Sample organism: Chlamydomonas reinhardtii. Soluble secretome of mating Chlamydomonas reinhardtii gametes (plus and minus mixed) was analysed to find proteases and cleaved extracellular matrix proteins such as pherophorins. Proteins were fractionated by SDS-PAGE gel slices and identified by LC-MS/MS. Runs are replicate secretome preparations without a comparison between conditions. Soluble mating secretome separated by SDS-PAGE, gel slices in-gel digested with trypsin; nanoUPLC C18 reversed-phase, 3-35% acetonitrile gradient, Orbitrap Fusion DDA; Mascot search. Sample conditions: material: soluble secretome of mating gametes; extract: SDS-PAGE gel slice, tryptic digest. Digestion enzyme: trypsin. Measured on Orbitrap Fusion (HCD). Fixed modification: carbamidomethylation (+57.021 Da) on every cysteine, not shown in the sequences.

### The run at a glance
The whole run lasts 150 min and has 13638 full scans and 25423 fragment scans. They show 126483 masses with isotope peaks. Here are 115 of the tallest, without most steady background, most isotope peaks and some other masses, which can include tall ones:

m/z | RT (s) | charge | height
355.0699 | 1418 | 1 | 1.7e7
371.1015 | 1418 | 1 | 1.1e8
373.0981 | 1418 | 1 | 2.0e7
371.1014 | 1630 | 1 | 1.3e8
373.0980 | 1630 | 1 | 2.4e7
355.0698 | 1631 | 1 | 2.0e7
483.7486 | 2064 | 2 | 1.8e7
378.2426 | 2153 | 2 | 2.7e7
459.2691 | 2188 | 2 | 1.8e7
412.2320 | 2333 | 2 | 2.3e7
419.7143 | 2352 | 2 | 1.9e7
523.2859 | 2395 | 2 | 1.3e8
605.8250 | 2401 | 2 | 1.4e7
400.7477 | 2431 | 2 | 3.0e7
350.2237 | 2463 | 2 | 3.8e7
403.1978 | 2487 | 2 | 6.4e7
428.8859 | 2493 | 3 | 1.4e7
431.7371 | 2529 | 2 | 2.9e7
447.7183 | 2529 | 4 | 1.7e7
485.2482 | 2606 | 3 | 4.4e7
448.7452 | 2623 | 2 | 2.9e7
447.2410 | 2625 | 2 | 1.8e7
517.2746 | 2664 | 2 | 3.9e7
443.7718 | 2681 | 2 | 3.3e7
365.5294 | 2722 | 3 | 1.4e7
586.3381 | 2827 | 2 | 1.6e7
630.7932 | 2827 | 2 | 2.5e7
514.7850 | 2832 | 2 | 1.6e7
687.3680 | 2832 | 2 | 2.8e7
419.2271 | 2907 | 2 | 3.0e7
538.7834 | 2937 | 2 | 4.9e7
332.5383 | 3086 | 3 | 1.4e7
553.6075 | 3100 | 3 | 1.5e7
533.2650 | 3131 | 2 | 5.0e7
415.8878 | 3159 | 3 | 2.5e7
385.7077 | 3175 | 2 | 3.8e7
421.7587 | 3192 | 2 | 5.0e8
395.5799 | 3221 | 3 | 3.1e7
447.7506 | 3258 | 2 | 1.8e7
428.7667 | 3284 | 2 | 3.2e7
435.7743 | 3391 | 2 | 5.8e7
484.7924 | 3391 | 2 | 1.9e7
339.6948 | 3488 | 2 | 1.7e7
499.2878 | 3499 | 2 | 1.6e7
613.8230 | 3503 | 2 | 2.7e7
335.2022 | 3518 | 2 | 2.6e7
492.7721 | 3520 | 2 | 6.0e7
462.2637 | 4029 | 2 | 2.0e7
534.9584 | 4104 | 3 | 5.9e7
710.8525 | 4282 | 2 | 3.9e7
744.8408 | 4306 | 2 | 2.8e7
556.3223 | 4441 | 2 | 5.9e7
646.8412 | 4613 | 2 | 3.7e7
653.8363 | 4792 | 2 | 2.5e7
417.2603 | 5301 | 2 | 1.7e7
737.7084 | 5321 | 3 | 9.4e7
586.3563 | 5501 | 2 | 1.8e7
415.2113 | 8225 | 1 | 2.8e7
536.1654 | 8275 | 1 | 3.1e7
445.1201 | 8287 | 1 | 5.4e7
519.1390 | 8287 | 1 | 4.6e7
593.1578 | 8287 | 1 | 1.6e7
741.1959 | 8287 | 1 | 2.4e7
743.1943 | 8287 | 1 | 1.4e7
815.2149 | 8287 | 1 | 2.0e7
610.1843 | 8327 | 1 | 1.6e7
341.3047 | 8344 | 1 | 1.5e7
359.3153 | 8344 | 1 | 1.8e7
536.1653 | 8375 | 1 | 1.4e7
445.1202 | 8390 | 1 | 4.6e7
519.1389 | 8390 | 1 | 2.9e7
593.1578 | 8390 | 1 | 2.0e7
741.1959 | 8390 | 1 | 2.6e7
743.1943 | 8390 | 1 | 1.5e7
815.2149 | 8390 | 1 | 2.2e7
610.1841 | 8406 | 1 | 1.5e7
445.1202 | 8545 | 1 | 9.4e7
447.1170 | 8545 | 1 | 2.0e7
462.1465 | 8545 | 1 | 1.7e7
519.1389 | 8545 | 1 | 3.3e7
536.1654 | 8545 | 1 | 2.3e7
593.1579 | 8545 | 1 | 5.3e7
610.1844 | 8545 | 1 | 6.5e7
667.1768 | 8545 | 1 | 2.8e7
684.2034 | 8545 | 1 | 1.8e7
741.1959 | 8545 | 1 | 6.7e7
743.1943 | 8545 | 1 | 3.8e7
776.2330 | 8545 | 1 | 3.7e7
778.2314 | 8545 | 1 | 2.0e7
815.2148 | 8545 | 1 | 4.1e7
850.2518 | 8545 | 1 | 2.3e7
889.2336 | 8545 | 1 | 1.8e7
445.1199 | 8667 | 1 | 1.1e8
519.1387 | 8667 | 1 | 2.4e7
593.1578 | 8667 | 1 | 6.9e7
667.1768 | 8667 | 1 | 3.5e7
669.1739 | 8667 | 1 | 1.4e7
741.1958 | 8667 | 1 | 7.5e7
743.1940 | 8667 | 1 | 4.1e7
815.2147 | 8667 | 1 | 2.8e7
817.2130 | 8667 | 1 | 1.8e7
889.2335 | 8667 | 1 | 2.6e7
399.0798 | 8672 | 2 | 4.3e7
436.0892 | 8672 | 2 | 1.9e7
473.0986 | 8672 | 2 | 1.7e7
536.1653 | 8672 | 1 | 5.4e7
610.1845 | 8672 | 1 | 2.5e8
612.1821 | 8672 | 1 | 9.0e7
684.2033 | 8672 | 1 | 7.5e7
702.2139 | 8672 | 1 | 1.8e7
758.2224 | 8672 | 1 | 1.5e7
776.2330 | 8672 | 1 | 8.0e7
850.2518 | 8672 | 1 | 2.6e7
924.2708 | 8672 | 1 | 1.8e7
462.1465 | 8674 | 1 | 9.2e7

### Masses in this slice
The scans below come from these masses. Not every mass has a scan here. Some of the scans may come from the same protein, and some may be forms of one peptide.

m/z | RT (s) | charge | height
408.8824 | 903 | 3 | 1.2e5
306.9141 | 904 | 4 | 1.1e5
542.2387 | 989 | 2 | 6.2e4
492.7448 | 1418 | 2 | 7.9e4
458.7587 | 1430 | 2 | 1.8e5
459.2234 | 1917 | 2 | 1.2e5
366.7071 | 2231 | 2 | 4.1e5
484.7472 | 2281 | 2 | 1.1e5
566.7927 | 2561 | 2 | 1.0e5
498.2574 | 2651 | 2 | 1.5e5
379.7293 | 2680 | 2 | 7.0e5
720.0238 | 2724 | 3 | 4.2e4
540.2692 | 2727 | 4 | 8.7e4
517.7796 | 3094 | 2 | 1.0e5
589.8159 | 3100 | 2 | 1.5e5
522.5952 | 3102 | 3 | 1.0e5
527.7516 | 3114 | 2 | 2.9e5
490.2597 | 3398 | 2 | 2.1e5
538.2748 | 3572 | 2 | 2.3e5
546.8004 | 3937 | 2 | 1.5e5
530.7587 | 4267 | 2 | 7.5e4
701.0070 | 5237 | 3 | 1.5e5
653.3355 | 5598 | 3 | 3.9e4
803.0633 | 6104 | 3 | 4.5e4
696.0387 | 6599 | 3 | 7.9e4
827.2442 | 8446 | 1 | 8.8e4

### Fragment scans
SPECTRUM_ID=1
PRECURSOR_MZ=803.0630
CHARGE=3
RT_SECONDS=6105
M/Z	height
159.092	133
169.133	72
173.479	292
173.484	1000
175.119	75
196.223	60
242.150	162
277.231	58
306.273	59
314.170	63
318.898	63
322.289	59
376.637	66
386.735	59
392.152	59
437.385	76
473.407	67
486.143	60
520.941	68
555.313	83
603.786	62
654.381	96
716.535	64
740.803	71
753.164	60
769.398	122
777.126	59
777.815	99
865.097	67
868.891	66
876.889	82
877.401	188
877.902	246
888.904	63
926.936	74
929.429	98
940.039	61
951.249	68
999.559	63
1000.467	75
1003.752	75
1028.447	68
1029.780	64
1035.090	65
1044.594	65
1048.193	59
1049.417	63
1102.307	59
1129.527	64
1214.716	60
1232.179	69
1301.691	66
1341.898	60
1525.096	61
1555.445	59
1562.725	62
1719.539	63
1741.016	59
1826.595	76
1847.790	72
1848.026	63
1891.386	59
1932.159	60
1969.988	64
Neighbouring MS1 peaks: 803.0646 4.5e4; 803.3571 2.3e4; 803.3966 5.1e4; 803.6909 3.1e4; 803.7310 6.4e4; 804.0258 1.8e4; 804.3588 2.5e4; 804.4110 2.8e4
Marked peaks:
175.119,y(1)
769.398,y(6)
929.429,y(7)
1000.467,y(8)
877.401,y(16)++
926.936,y(17)++
242.150,b(2)
555.313,b(5)
654.381,b(6)
868.891,y(16)-NH3++
877.902,y(16)++ iso1
Best match: IQVDVVPVGAN[+0.9840]GEQACAVNYFR [moderate, 75%]; IQVDVVPVGANGEQ[+0.9840]ACAVNYFR [very weak, 15%]
Too few site-determining ions to place the modification firmly.
From: Uncharacterized protein (CHLRE_16g651550v5, A8J9F6)

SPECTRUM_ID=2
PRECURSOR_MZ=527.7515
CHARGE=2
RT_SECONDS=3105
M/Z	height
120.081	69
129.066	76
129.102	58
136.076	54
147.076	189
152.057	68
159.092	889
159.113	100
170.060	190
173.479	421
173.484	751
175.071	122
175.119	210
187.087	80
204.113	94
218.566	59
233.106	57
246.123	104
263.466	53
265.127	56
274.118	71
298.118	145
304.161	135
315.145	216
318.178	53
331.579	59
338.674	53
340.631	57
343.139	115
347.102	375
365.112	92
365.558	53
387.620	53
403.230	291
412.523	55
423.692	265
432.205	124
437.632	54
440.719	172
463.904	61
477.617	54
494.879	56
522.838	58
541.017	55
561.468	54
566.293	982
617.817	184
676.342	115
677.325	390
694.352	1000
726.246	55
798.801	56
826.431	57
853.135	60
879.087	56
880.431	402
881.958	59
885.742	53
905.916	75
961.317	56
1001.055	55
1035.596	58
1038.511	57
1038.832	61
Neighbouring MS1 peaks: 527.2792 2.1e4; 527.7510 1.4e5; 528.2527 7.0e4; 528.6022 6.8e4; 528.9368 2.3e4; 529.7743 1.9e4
Marked peaks:
175.119,y(1)
304.161,y(2)
403.230,y(3)
566.293,y(4)
694.352,y(5)
880.431,y(6)
440.719,y(6)++
175.071,b(2)
676.342,y(5)-H2O
677.325,y(5)-NH3
338.674,y(5)-H2O++
432.205,y(6)-NH3++
343.139,b(3)-H2O
147.076,a(2)
246.123,internal SW-CO
274.118,internal SW
315.145,internal WQ
136.076,Imm-Y
159.092,Imm-W
Best match: SSWQYVER [very strong, 99%]
From: Nudix hydrolase domain-containing protein (CHLRE_16g658075v5, A0A2K3CTD0)

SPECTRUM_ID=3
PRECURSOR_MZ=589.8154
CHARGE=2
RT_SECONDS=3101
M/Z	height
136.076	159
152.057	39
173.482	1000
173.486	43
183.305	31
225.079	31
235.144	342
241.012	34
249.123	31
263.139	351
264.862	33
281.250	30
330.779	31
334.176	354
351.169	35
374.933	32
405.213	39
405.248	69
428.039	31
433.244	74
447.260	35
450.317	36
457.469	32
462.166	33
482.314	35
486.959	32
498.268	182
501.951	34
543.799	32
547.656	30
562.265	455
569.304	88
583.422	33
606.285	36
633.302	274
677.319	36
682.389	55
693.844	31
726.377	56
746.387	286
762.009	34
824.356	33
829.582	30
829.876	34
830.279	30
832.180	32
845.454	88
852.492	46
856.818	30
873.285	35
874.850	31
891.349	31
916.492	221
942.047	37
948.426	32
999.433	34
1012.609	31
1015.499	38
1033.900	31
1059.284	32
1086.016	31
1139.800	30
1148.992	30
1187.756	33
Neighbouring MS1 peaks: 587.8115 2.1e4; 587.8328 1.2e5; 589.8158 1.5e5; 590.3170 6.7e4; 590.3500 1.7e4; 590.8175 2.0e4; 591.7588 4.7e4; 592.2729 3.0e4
Marked peaks:
351.169,y(3)
562.265,y(5)
633.302,y(6)
746.387,y(7)
845.454,y(8)
916.492,y(9)
263.139,b(2)
334.176,b(3)
433.244,b(4)
498.268,y(5)-CH4SO
569.304,y(6)-CH4SO
682.389,y(7)-CH4SO
852.492,y(9)-CH4SO
1015.499,b(10)-NH3
235.144,a(2)
405.248,a(4)
447.260,internal YAVI
136.076,Imm-Y
Best match: VYAVIAPNM[+15.9949]GK [very strong, 99%]
From: 4-hydroxy-tetrahydrodipicolinate reductase (CHLRE_14g627850v5, A0A2K3CYH1)

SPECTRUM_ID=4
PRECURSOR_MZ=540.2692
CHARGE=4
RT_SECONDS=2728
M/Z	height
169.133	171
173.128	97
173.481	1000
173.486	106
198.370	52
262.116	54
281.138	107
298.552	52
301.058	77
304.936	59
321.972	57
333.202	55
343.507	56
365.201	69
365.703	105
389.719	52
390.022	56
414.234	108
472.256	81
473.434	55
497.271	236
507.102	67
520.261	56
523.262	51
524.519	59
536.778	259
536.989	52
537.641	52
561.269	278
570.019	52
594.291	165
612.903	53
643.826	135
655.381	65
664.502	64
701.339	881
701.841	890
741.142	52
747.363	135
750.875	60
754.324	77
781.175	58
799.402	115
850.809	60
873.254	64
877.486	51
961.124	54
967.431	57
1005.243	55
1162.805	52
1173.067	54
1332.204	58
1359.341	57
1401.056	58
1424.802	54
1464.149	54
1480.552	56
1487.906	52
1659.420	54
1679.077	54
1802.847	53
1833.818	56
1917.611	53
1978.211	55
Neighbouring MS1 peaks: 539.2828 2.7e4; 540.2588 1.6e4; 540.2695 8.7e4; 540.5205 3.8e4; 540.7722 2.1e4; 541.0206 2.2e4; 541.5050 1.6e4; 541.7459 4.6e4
Marked peaks:
472.256,y(8)++
536.778,y(9)++
594.291,y(10)++
643.826,y(11)++
701.339,y(12)++
750.875,y(13)++
799.402,y(14)++
414.234,b(4)
561.269,b(5)
281.138,b(5)++
497.271,b(5)-CH4SO
701.841,y(12)++ iso1
Best match: KLDGM[+15.9949]PVDVDEREQANVAR [strong, 90%]
From: Dynein axonemal light chain 1 (LC1, Q9XHH2)

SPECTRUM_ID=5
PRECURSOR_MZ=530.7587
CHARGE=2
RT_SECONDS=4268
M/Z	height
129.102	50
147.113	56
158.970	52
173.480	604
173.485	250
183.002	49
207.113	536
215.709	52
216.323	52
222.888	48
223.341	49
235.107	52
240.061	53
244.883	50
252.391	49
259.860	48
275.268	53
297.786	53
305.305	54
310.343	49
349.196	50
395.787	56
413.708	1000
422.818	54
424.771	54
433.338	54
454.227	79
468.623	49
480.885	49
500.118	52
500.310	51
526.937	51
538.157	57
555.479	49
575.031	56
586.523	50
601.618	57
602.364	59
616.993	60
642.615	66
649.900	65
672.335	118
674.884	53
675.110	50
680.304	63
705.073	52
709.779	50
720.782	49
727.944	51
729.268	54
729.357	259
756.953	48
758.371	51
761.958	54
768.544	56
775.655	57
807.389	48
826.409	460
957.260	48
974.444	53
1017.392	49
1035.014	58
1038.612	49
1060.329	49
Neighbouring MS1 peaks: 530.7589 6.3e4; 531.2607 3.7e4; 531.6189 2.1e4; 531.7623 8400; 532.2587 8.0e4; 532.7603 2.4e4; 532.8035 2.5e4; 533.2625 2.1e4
Marked peaks:
147.113,y(1)
454.227,y(4)
672.335,y(6)
729.357,y(7)
826.409,y(8)
413.708,y(8)++
235.107,b(2)
129.102,y(1)-H2O
207.113,a(2)
Best match: SFPGAFSGYK [very strong, 99%]
From: 4-hydroxy-tetrahydrodipicolinate reductase (CHLRE_14g627850v5, A0A2K3CYH1)

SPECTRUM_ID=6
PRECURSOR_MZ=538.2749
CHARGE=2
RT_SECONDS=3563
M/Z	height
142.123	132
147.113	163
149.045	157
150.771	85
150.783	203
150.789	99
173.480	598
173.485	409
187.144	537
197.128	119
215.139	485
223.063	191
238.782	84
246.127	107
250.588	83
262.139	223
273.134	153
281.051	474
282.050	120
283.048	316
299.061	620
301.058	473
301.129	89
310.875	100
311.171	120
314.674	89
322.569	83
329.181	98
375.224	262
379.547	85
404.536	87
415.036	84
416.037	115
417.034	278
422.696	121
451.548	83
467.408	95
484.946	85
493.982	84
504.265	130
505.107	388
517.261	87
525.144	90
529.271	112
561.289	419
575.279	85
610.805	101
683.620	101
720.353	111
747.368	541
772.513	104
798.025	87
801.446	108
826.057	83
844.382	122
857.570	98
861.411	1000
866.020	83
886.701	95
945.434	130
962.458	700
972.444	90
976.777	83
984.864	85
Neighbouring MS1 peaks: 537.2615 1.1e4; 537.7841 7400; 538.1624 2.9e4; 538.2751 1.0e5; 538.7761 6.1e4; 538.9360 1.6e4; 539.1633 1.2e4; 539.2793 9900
Marked peaks:
147.113,y(1)
262.139,y(2)
375.224,y(3)
504.265,y(4)
561.289,y(5)
747.368,y(6)
861.411,y(7)
962.458,y(8)
215.139,b(2)
329.181,b(3)
844.382,y(7)-NH3
422.696,y(7)-NH3++
945.434,y(8)-NH3
197.128,b(2)-H2O
311.171,b(3)-H2O
187.144,a(2)
529.271,p-H2O++
273.134,internal NW-CO
301.129,internal NW
Best match: ITNWGEIDK [very strong, 99%]
From: Dynein axonemal light chain 1 (LC1, Q9XHH2)

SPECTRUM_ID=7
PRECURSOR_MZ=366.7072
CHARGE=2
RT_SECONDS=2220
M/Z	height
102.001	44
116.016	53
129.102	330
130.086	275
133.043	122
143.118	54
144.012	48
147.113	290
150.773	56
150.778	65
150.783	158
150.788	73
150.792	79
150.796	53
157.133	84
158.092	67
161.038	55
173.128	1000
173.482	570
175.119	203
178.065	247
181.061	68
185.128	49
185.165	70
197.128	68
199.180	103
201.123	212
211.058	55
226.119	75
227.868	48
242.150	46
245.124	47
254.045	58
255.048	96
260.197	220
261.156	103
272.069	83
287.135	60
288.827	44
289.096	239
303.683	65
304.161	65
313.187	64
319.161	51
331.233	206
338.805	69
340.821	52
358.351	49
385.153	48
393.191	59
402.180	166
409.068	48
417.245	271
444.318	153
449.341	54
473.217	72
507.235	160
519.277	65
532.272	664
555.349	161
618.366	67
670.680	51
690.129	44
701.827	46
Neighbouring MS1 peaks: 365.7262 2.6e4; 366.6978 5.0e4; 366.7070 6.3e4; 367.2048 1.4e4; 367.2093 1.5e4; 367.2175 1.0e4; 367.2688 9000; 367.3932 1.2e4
Marked peaks:
147.113,y(1)
260.197,y(2)
331.233,y(3)
444.318,y(4)
289.096,b(3)
402.180,b(4)
473.217,b(5)
129.102,y(1)-H2O
130.086,y(1)-NH3
555.349,y(6)-NH3
133.043,a(1)
242.150,internal AGL
313.187,internal AGLA
Best match: CAGLALK [strong, 95%]
From: WSC domain-containing protein (CHLRE_17g705250v5, A0A2K3CP85)

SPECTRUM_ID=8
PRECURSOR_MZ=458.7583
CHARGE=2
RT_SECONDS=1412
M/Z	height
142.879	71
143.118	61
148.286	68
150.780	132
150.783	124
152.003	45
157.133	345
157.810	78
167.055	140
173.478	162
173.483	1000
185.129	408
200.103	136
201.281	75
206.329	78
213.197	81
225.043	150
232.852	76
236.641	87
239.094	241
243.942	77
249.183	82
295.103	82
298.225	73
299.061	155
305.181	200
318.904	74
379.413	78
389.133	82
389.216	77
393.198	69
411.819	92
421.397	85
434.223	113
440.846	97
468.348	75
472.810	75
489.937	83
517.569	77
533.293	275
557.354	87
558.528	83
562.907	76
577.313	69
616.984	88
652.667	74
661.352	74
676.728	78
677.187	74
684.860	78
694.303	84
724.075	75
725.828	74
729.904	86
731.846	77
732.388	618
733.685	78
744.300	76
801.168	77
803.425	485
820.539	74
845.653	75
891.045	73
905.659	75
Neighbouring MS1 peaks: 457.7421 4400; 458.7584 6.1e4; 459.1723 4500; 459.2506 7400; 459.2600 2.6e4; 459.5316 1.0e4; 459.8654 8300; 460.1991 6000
Marked peaks:
305.181,y(3)
434.223,y(4)
533.293,y(5)
661.352,y(6)
732.388,y(7)
803.425,y(8)
185.129,b(2)
157.133,a(2)
Best match: IAAQVEASK [very strong, 99%]
From: 4-hydroxy-tetrahydrodipicolinate reductase (CHLRE_14g627850v5, A0A2K3CYH1)

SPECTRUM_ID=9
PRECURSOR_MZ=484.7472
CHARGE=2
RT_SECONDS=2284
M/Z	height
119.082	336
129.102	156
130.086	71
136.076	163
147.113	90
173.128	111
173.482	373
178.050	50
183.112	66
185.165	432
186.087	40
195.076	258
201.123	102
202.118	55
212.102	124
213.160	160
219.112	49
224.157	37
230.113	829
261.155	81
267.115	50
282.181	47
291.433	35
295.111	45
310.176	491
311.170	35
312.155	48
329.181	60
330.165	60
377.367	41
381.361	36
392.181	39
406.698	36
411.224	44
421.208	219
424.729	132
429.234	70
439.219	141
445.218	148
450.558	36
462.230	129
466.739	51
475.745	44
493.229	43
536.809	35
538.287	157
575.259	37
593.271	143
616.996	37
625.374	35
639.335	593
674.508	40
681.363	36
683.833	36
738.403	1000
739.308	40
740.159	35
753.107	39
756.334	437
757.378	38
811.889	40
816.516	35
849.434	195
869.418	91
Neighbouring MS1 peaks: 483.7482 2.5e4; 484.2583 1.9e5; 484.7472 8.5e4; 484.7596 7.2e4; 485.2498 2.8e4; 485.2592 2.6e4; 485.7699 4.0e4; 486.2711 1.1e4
Marked peaks:
147.113,y(1)
261.155,y(2)
462.230,y(4)
593.271,y(5)
756.334,y(6)
869.418,y(7)
213.160,b(2)
129.102,y(1)-H2O
130.086,y(1)-NH3
575.259,y(5)-H2O
739.308,y(6)-NH3
185.165,a(2)
475.745,p-H2O++
136.076,Imm-Y
Best match: VLYMSNNK [very strong, 99%]
From: Dynein axonemal light chain 1 (LC1, Q9XHH2)

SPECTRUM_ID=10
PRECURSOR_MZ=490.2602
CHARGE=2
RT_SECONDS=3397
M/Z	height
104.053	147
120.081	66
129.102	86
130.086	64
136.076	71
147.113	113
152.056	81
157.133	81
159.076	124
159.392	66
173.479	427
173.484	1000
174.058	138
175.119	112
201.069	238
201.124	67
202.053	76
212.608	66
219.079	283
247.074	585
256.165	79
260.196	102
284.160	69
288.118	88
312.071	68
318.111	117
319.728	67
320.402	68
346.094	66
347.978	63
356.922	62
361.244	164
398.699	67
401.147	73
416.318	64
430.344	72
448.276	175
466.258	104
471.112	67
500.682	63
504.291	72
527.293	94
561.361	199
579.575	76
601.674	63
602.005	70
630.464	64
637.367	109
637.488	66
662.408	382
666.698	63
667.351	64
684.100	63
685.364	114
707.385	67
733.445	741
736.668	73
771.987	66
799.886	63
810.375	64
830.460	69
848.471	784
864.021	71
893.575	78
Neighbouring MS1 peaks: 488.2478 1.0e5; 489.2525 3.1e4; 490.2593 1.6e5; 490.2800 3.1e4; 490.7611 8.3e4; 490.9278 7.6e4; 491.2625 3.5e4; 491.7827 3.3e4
Marked peaks:
147.113,y(1)
260.196,y(2)
361.244,y(3)
448.276,y(4)
561.361,y(5)
662.408,y(6)
733.445,y(7)
848.471,y(8)
247.074,b(2)
318.111,b(3)
129.102,y(1)-H2O
130.086,y(1)-NH3
830.460,y(8)-H2O
401.147,b(4)-H2O
219.079,a(2)
201.124,internal LS
288.118,internal DAT
104.053,Imm-M
Best match: MDATLSTLK [very strong, 99%]
From: Dynein axonemal light chain 1 (LC1, Q9XHH2)

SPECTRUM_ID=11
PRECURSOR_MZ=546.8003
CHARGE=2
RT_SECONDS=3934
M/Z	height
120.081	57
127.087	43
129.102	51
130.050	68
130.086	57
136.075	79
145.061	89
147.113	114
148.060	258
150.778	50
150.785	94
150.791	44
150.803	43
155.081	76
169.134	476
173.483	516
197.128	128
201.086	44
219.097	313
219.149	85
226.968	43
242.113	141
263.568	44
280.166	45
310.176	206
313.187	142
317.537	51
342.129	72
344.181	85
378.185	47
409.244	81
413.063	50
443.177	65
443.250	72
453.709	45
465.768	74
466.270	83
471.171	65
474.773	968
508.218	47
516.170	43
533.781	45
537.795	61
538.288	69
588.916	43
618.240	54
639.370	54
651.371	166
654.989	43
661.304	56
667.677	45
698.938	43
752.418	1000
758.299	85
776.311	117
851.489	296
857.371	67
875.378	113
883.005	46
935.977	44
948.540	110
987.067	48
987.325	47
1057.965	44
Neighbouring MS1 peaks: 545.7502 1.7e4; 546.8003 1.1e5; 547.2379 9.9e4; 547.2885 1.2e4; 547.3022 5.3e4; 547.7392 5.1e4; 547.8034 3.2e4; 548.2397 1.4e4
Marked peaks:
147.113,y(1)
310.176,y(2)
409.244,y(3)
538.288,y(4)
651.371,y(5)
752.418,y(6)
851.489,y(7)
948.540,y(8)
474.773,y(8)++
145.061,b(2)
242.113,b(3)
129.102,y(1)-H2O
130.086,y(1)-NH3
465.768,y(8)-H2O++
537.795,p-H2O++
127.087,internal GP-CO
155.081,internal GP
169.134,internal PV-CO
197.128,internal PV
344.181,internal TLE
443.250,internal VTLE
639.370,internal PVTLEV
136.075,Imm-Y
466.270,y(8)-H2O++ iso1
Best match: SGPVTLEVYK [very strong, 99%]
From: C2 Aida-type domain-containing protein (CHLRE_12g487450v5, A0A2K3D2A8)

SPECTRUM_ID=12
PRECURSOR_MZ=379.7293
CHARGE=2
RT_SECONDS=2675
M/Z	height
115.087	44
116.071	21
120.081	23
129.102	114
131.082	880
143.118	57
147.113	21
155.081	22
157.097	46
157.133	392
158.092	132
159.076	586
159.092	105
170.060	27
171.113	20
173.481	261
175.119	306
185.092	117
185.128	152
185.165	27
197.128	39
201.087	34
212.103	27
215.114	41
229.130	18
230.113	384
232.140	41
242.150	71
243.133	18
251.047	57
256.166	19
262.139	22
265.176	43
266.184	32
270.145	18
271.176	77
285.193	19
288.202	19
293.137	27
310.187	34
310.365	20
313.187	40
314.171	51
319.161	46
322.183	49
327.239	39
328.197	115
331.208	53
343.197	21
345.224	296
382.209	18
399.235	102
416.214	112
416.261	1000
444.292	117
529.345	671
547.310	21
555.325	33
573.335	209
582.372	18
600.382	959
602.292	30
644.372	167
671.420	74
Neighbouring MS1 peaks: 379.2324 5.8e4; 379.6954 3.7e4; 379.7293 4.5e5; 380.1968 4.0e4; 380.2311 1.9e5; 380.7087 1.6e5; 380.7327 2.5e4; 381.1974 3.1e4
Marked peaks:
175.119,y(1)
288.202,y(2)
345.224,y(3)
416.261,y(4)
529.345,y(5)
265.176,y(5)++
600.382,y(6)
671.420,y(7)
159.076,b(2)
230.113,b(3)
343.197,b(4)
158.092,y(1)-NH3
271.176,y(2)-NH3
328.197,y(3)-NH3
399.235,y(4)-NH3
212.103,b(3)-H2O
131.082,a(2)
143.118,internal GL-CO
157.133,internal AL-CO
171.113,internal GL
185.128,internal AL
242.150,internal LAG
256.166,internal AAL
313.187,internal ALAG
Best match: SAALAGLR [very strong, 99%]
From: histidinol-phosphate transaminase (CHLRE_16g672385v5, A8J3D3)

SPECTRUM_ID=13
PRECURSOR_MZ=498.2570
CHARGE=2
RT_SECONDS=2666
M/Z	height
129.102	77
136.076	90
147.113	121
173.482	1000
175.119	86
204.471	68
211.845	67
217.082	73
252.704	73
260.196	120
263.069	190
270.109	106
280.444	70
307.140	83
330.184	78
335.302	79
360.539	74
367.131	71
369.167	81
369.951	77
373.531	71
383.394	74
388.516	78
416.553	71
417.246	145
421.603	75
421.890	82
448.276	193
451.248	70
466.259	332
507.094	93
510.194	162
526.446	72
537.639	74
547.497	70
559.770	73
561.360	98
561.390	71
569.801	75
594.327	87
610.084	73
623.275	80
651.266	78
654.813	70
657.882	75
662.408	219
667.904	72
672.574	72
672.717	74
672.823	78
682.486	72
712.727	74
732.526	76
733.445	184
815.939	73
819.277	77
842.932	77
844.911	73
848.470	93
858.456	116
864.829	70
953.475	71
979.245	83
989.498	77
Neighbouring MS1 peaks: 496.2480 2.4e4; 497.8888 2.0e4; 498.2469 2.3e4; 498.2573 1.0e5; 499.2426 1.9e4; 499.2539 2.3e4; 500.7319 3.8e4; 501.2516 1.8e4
Against scan 10, this peptide measures about 15.99 Da heavier. Shared peaks include that scan's y(1), y(2), y(4), y(5), y(6), y(7) and y(8). Shifted by that mass: scan 10's b(2) to 263.069.
Marked peaks:
147.113,y(1)
260.196,y(2)
448.276,y(4)
561.360,y(5)
662.408,y(6)
733.445,y(7)
848.470,y(8)
263.069,b(2)
129.102,y(1)-H2O
270.109,b(3)-CH4SO
466.259,p-CH4SO++
Best match: M[+15.9949]DATLSTLK [very strong, 99%]
From: Dynein axonemal light chain 1 (LC1, Q9XHH2)

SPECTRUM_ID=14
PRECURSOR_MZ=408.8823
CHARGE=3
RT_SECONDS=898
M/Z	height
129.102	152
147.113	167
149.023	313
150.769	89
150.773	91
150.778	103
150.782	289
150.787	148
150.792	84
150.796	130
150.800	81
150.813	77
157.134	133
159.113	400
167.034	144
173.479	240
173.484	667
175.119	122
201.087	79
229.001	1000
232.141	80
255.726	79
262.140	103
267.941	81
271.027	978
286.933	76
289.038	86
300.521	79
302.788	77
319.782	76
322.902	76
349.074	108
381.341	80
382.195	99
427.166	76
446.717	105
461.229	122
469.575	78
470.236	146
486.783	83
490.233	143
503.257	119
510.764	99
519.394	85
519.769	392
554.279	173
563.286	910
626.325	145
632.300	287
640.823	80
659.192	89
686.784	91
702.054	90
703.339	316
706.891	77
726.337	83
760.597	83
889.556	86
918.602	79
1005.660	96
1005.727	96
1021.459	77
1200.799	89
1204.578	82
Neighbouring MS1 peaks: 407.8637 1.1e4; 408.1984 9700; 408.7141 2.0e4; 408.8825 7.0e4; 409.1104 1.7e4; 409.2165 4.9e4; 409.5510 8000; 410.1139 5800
Marked peaks:
147.113,y(1)
262.140,y(2)
726.337,y(6)
470.236,y(8)++
519.769,y(9)++
563.286,y(10)++
129.102,y(1)-H2O
461.229,y(8)-H2O++
510.764,y(9)-H2O++
554.279,y(10)-H2O++
159.113,a(2)
Best match: VSVGRPEHTDK [very strong, 99%]
From: histidinol-phosphate transaminase (CHLRE_16g672385v5, A8J3D3)

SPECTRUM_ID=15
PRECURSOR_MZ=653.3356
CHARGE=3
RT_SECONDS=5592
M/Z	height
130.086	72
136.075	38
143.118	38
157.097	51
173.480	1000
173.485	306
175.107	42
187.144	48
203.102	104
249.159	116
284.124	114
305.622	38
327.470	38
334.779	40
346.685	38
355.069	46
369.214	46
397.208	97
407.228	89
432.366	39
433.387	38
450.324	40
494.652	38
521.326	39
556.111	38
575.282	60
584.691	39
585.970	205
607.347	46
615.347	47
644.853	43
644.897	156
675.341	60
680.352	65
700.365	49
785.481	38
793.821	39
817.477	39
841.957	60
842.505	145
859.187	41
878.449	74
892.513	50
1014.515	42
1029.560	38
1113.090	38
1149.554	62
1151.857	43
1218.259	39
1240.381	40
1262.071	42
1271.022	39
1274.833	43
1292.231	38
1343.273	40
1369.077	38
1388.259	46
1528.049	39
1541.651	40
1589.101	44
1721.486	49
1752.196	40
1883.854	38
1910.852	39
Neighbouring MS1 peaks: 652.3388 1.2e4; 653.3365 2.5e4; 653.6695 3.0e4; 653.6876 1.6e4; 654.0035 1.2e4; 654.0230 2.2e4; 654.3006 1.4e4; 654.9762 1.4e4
Marked peaks:
407.228,y(3)
1149.554,y(9)
575.282,y(9)++
680.352,y(11)++
878.449,y(15)++
585.970,y(15)+++
203.102,b(2)
130.086,y(1)-NH3
175.107,a(2)
136.075,Imm-Y
Best match: TTPGELPLPWSEKDPYK [strong, 90%]
From: Uncharacterized protein (CHLRE_16g651550v5, A8J9F6)

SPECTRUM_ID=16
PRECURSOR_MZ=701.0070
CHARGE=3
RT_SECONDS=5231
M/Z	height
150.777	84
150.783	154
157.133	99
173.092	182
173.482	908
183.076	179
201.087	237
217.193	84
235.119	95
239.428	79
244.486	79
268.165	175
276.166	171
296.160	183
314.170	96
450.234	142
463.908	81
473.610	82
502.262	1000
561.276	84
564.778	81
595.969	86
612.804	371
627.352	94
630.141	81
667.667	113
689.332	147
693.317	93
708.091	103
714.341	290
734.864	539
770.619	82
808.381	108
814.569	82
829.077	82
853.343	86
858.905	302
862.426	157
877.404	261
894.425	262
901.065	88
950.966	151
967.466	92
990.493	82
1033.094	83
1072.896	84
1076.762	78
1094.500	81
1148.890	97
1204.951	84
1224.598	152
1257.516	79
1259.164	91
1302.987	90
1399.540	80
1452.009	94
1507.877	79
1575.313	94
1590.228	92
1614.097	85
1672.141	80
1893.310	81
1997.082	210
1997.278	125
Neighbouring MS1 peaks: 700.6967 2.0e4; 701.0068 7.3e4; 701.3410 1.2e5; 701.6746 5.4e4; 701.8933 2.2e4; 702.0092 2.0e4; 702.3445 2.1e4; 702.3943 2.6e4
Marked peaks:
276.166,y(2)
502.262,y(4)
714.341,y(6)
990.493,y(8)
734.864,y(12)++
808.381,y(13)++
858.905,y(14)++
894.425,y(15)++
950.966,y(16)++
201.087,b(2)
314.170,b(3)
877.404,b(8)
1224.598,b(11)
612.804,b(11)++
862.426,y(15)-CH4SO++
183.076,b(2)-H2O
296.160,b(3)-H2O
173.092,a(2)
235.119,internal PH
Best match: EALATM[+15.9949]PFPHIYPDPETR [very strong, 99%]
From: histidinol-phosphate transaminase (CHLRE_16g672385v5, A8J3D3)

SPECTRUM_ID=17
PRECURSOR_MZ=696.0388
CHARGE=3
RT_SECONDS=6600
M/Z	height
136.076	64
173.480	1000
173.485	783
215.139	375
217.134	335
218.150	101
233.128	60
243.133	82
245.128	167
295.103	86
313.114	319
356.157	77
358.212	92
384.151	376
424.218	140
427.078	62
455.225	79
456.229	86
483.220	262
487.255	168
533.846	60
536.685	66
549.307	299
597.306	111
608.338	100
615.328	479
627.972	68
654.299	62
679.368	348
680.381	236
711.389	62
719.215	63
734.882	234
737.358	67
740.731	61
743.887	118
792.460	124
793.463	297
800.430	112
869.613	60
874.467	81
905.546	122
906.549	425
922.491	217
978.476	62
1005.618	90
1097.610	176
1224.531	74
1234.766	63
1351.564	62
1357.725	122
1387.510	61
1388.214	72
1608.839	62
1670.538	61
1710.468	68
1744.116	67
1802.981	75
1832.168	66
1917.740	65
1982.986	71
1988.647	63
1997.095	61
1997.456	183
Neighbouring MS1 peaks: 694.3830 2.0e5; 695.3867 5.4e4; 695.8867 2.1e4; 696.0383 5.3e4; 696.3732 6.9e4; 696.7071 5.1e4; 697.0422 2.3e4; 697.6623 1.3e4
Marked peaks:
218.150,y(2)
1097.610,y(10)
549.307,y(10)++
1357.725,y(12)
679.368,y(12)++
743.887,y(13)++
800.430,y(14)++
922.491,y(16)++
615.328,y(16)+++
243.133,b(2)
487.255,b(4)
734.882,y(13)-H2O++
215.139,a(2)
358.212,internal IPF
654.299,internal PSHANF
136.076,Imm-Y
Best match: EIPFLEPYPSHANFILAK [strong, 90%]
From: histidinol-phosphate transaminase (CHLRE_16g672385v5, A8J3D3)

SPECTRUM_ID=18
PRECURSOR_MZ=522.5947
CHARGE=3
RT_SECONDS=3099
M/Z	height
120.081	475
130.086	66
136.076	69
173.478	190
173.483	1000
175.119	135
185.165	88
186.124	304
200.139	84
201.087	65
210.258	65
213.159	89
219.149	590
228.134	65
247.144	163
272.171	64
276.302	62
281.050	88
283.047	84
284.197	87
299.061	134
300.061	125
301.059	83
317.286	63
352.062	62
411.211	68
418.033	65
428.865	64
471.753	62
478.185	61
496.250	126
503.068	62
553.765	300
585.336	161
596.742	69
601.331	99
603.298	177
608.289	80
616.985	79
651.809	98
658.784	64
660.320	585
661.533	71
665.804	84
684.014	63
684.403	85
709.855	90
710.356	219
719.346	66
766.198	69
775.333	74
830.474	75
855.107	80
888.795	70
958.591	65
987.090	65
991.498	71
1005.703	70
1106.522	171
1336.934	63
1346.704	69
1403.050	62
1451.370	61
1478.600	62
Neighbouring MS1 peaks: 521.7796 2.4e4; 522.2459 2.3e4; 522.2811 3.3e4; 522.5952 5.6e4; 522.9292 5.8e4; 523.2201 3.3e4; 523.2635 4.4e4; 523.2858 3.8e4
Marked peaks:
991.498,y(9)
496.250,y(9)++
1106.522,y(10)
553.765,y(10)++
603.298,y(11)++
660.320,y(12)++
709.855,y(13)++
247.144,b(2)
130.086,y(1)-NH3
200.139,y(2)-H2O
651.809,y(12)-NH3++
219.149,a(2)
120.081,Imm-F
136.076,Imm-Y
Best match: FVNVDYARPGDNAK [strong, 90%]
From: Nudix hydrolase domain-containing protein (CHLRE_16g658075v5, A0A2K3CTD0)

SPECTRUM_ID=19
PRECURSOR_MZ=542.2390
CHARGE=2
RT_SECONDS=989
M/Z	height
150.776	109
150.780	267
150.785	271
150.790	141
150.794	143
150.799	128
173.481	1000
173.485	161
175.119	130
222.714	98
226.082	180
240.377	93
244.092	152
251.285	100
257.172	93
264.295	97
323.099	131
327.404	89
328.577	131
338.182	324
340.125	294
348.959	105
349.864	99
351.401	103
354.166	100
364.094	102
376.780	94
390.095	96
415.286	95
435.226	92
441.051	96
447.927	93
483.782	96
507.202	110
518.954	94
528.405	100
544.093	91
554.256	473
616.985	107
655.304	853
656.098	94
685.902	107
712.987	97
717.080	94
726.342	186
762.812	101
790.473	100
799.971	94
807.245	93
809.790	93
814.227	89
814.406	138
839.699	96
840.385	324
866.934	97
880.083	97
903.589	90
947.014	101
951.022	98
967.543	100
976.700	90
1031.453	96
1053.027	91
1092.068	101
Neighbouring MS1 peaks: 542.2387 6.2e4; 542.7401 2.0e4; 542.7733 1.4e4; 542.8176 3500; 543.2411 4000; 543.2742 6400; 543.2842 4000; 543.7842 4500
Marked peaks:
175.119,y(1)
338.182,y(2)
554.256,y(4)
655.304,y(5)
726.342,y(6)
840.385,y(7)
244.092,b(2)
226.082,b(2)-H2O
340.125,b(3)-H2O
Best match: ENNATSEYR [very strong, 99%]
From: Dynein axonemal light chain 1 (LC1, Q9XHH2)

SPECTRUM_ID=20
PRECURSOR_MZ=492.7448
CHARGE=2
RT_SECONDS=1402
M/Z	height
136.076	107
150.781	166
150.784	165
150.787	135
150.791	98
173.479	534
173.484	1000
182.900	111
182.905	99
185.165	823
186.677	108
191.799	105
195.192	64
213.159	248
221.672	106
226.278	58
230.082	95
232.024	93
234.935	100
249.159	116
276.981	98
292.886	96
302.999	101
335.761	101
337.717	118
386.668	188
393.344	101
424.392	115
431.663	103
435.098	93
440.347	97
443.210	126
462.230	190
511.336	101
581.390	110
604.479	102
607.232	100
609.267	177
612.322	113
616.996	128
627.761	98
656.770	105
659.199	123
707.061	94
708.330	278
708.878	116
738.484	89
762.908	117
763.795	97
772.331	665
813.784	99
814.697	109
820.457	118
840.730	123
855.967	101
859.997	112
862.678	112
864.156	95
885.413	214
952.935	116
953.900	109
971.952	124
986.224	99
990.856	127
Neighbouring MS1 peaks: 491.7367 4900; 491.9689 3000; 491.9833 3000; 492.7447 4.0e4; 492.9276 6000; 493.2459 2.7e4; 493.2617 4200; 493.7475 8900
Compared with scan 9, this peptide measures about 16.00 Da heavier. The peaks in common include that scan's b(2) and y(4). Shifted by that mass: that scan's y(5) to 609.267, y(6) to 772.331, y(7) to 885.413.
Marked peaks:
462.230,y(4)
609.267,y(5)
772.331,y(6)
386.668,y(6)++
885.413,y(7)
443.210,y(7)++
213.159,b(2)
708.330,y(6)-CH4SO
185.165,a(2)
136.076,Imm-Y
Best match: VLYM[+15.9949]SNNK [very strong, 99%]
From: Dynein axonemal light chain 1 (LC1, Q9XHH2)

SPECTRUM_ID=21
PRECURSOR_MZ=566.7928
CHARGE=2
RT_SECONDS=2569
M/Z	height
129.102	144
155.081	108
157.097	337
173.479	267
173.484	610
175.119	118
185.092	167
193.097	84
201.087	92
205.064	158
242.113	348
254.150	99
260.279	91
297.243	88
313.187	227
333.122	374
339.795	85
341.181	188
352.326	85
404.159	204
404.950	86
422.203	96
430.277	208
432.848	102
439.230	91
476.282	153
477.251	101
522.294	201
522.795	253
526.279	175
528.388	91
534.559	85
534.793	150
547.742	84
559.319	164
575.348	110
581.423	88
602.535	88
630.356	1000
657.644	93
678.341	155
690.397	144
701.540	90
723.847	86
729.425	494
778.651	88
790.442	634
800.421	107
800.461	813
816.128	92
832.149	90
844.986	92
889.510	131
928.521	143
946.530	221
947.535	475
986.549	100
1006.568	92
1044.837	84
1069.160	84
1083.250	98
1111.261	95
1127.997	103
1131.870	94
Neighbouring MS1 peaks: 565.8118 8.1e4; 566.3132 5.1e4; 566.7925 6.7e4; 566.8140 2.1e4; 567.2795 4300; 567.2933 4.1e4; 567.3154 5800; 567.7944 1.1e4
Marked peaks:
175.119,y(1)
430.277,y(4)
559.319,y(5)
630.356,y(6)
729.425,y(7)
800.461,y(8)
928.521,y(9)
205.064,b(2)
333.122,b(3)
404.159,b(4)
439.230,b(5)-CH4SO
534.793,p-CH4SO++
Best match: M[+15.9949]GQAVAEAALR [very strong, 99%]
From: 4-hydroxy-tetrahydrodipicolinate reductase (CHLRE_14g627850v5, A0A2K3CYH1)
Apparently also in the isolation window: SPGVTNVTVTR (2+, m/z 565.81): b(2) 185.092, b(3) 242.113, b(4) 341.181, y(4) 476.282, y(5) 575.348, y(7) 790.442, y(8) 889.510, y(9) 946.530

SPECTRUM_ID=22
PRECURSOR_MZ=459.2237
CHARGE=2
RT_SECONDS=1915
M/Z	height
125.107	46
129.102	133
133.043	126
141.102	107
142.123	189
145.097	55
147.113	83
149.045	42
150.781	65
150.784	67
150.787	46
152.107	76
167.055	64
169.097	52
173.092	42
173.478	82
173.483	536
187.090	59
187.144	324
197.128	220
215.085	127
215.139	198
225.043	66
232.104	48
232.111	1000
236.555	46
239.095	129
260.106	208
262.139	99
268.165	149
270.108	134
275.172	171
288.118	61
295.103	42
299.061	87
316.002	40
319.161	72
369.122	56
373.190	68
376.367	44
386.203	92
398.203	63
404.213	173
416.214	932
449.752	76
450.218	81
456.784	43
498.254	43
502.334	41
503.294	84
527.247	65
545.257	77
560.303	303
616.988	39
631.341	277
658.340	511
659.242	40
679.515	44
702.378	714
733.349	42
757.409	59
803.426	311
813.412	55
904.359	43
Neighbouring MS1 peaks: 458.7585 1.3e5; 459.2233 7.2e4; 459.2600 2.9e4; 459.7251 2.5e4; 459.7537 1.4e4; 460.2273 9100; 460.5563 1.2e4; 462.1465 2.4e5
Marked peaks:
147.113,y(1)
262.139,y(2)
319.161,y(3)
416.214,y(4)
545.257,y(5)
658.340,y(6)
757.409,y(7)
260.106,b(2)
373.190,b(3)
129.102,y(1)-H2O
398.203,y(4)-H2O
527.247,y(5)-H2O
133.043,a(1)
232.111,a(2)
450.218,p-H2O++
270.108,internal PGD
Best match: CVLEPGDK [very strong, 99%]
From: histidinol-phosphate transaminase (CHLRE_16g672385v5, A8J3D3)
Apparently also in the isolation window: LTAAGVEGAK (2+, m/z 458.76): b(2) 215.139, y(3) 275.172, y(4) 404.213, y(6) 560.303, y(7) 631.341, y(8) 702.378, y(9) 803.426

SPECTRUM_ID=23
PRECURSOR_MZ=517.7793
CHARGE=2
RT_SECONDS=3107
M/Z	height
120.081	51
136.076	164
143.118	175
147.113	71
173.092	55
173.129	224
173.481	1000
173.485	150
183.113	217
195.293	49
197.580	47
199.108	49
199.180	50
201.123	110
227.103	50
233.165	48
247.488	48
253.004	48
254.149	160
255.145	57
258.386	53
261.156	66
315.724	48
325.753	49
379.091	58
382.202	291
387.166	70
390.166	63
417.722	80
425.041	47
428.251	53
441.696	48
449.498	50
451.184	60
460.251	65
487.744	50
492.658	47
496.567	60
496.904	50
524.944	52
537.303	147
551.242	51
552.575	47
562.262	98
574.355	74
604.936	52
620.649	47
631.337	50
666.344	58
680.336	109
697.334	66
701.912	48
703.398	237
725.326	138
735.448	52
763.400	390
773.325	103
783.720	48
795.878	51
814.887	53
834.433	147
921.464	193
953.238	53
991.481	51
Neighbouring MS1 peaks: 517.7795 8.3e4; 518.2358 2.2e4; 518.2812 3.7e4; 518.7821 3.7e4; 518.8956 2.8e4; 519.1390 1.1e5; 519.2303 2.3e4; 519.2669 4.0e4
Marked peaks:
147.113,y(1)
261.156,y(2)
537.303,y(4)
666.344,y(5)
763.400,y(6)
382.202,y(6)++
834.433,y(7)
417.722,y(7)++
921.464,y(8)
201.123,b(2)
183.113,b(2)-H2O
254.149,b(3)-H2O
173.129,a(2)
390.166,internal PEY
136.076,Imm-Y
Best match: LSAPEYINK [very strong, 99%]
From: Uncharacterized protein (CHLRE_02g107850v5, A8I3T3)

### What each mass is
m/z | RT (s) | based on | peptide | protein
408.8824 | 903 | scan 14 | VSVGRPEHTDK | histidinol-phosphate transaminase (A8J3D3)
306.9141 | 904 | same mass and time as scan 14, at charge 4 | VSVGRPEHTDK | histidinol-phosphate transaminase (A8J3D3)
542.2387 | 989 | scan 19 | ENNATSEYR | LC1
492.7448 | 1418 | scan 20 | VLYM[+15.9949]SNNK | LC1
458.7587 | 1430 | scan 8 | IAAQVEASK | 4-hydroxy-tetrahydrodipicolinate reductase (A0A2K3CYH1)
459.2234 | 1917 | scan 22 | CVLEPGDK | histidinol-phosphate transaminase (A8J3D3)
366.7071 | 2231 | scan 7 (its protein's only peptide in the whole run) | CAGLALK | WSC domain-containing protein (A0A2K3CP85) (rests on one peptide)
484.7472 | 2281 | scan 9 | VLYMSNNK | LC1
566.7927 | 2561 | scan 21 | M[+15.9949]GQAVAEAALR | 4-hydroxy-tetrahydrodipicolinate reductase (A0A2K3CYH1)
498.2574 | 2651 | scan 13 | M[+15.9949]DATLSTLK | LC1
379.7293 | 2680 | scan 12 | SAALAGLR | histidinol-phosphate transaminase (A8J3D3)
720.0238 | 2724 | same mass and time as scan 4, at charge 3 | KLDGM[+15.9949]PVDVDEREQANVAR | LC1
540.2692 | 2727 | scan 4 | KLDGM[+15.9949]PVDVDEREQANVAR | LC1
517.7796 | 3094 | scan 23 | LSAPEYINK | Uncharacterized protein (A8I3T3)
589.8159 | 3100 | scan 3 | VYAVIAPNM[+15.9949]GK | 4-hydroxy-tetrahydrodipicolinate reductase (A0A2K3CYH1)
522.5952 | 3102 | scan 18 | FVNVDYARPGDNAK | Nudix hydrolase domain-containing protein (A0A2K3CTD0)
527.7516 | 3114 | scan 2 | SSWQYVER | Nudix hydrolase domain-containing protein (A0A2K3CTD0)
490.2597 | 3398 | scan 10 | MDATLSTLK | LC1
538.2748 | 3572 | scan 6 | ITNWGEIDK | LC1
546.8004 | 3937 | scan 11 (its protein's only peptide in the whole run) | SGPVTLEVYK | C2 Aida-type domain-containing protein (A0A2K3D2A8) (rests on one peptide)
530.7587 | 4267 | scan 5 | SFPGAFSGYK | 4-hydroxy-tetrahydrodipicolinate reductase (A0A2K3CYH1)
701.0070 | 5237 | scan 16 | EALATM[+15.9949]PFPHIYPDPETR | histidinol-phosphate transaminase (A8J3D3)
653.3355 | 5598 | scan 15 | TTPGELPLPWSEKDPYK | Uncharacterized protein (A8J9F6)
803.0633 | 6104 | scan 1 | IQVDVVPVGAN[+0.9840]GEQACAVNYFR (site uncertain) | Uncharacterized protein (A8J9F6)
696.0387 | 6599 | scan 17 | EIPFLEPYPSHANFILAK | histidinol-phosphate transaminase (A8J3D3)
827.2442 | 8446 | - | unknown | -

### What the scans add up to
- Scans 1 and 15: 2 peptides of Uncharacterized protein (CHLRE_16g651550v5, A8J9F6). These scans cover residues 55-71 and 194-215 of its 234 residues.
- Scans 2 and 18: 2 peptides of Nudix hydrolase domain-containing protein (CHLRE_16g658075v5, A0A2K3CTD0). These scans cover residues 37-58 of its 228 residues.
- Scans 3, 5, 8 and 21: 4 peptides of 4-hydroxy-tetrahydrodipicolinate reductase (CHLRE_14g627850v5, A0A2K3CYH1). These scans cover residues 44-54, 142-161 and 176-185 of its 309 residues.
- Scans 4, 6, 9, 10, 13, 19 and 20: 5 peptides of Dynein axonemal light chain 1 (LC1, Q9XHH2). These scans cover residues 40-48, 119-135, 158-166 and 178-196 of its 198 residues.
- Scans 12, 14, 16, 17 and 22: 5 peptides of histidinol-phosphate transaminase (CHLRE_16g672385v5, A8J3D3). These scans cover residues 65-82, 115-122, 234-241, 302-319 and 355-365 of its 373 residues.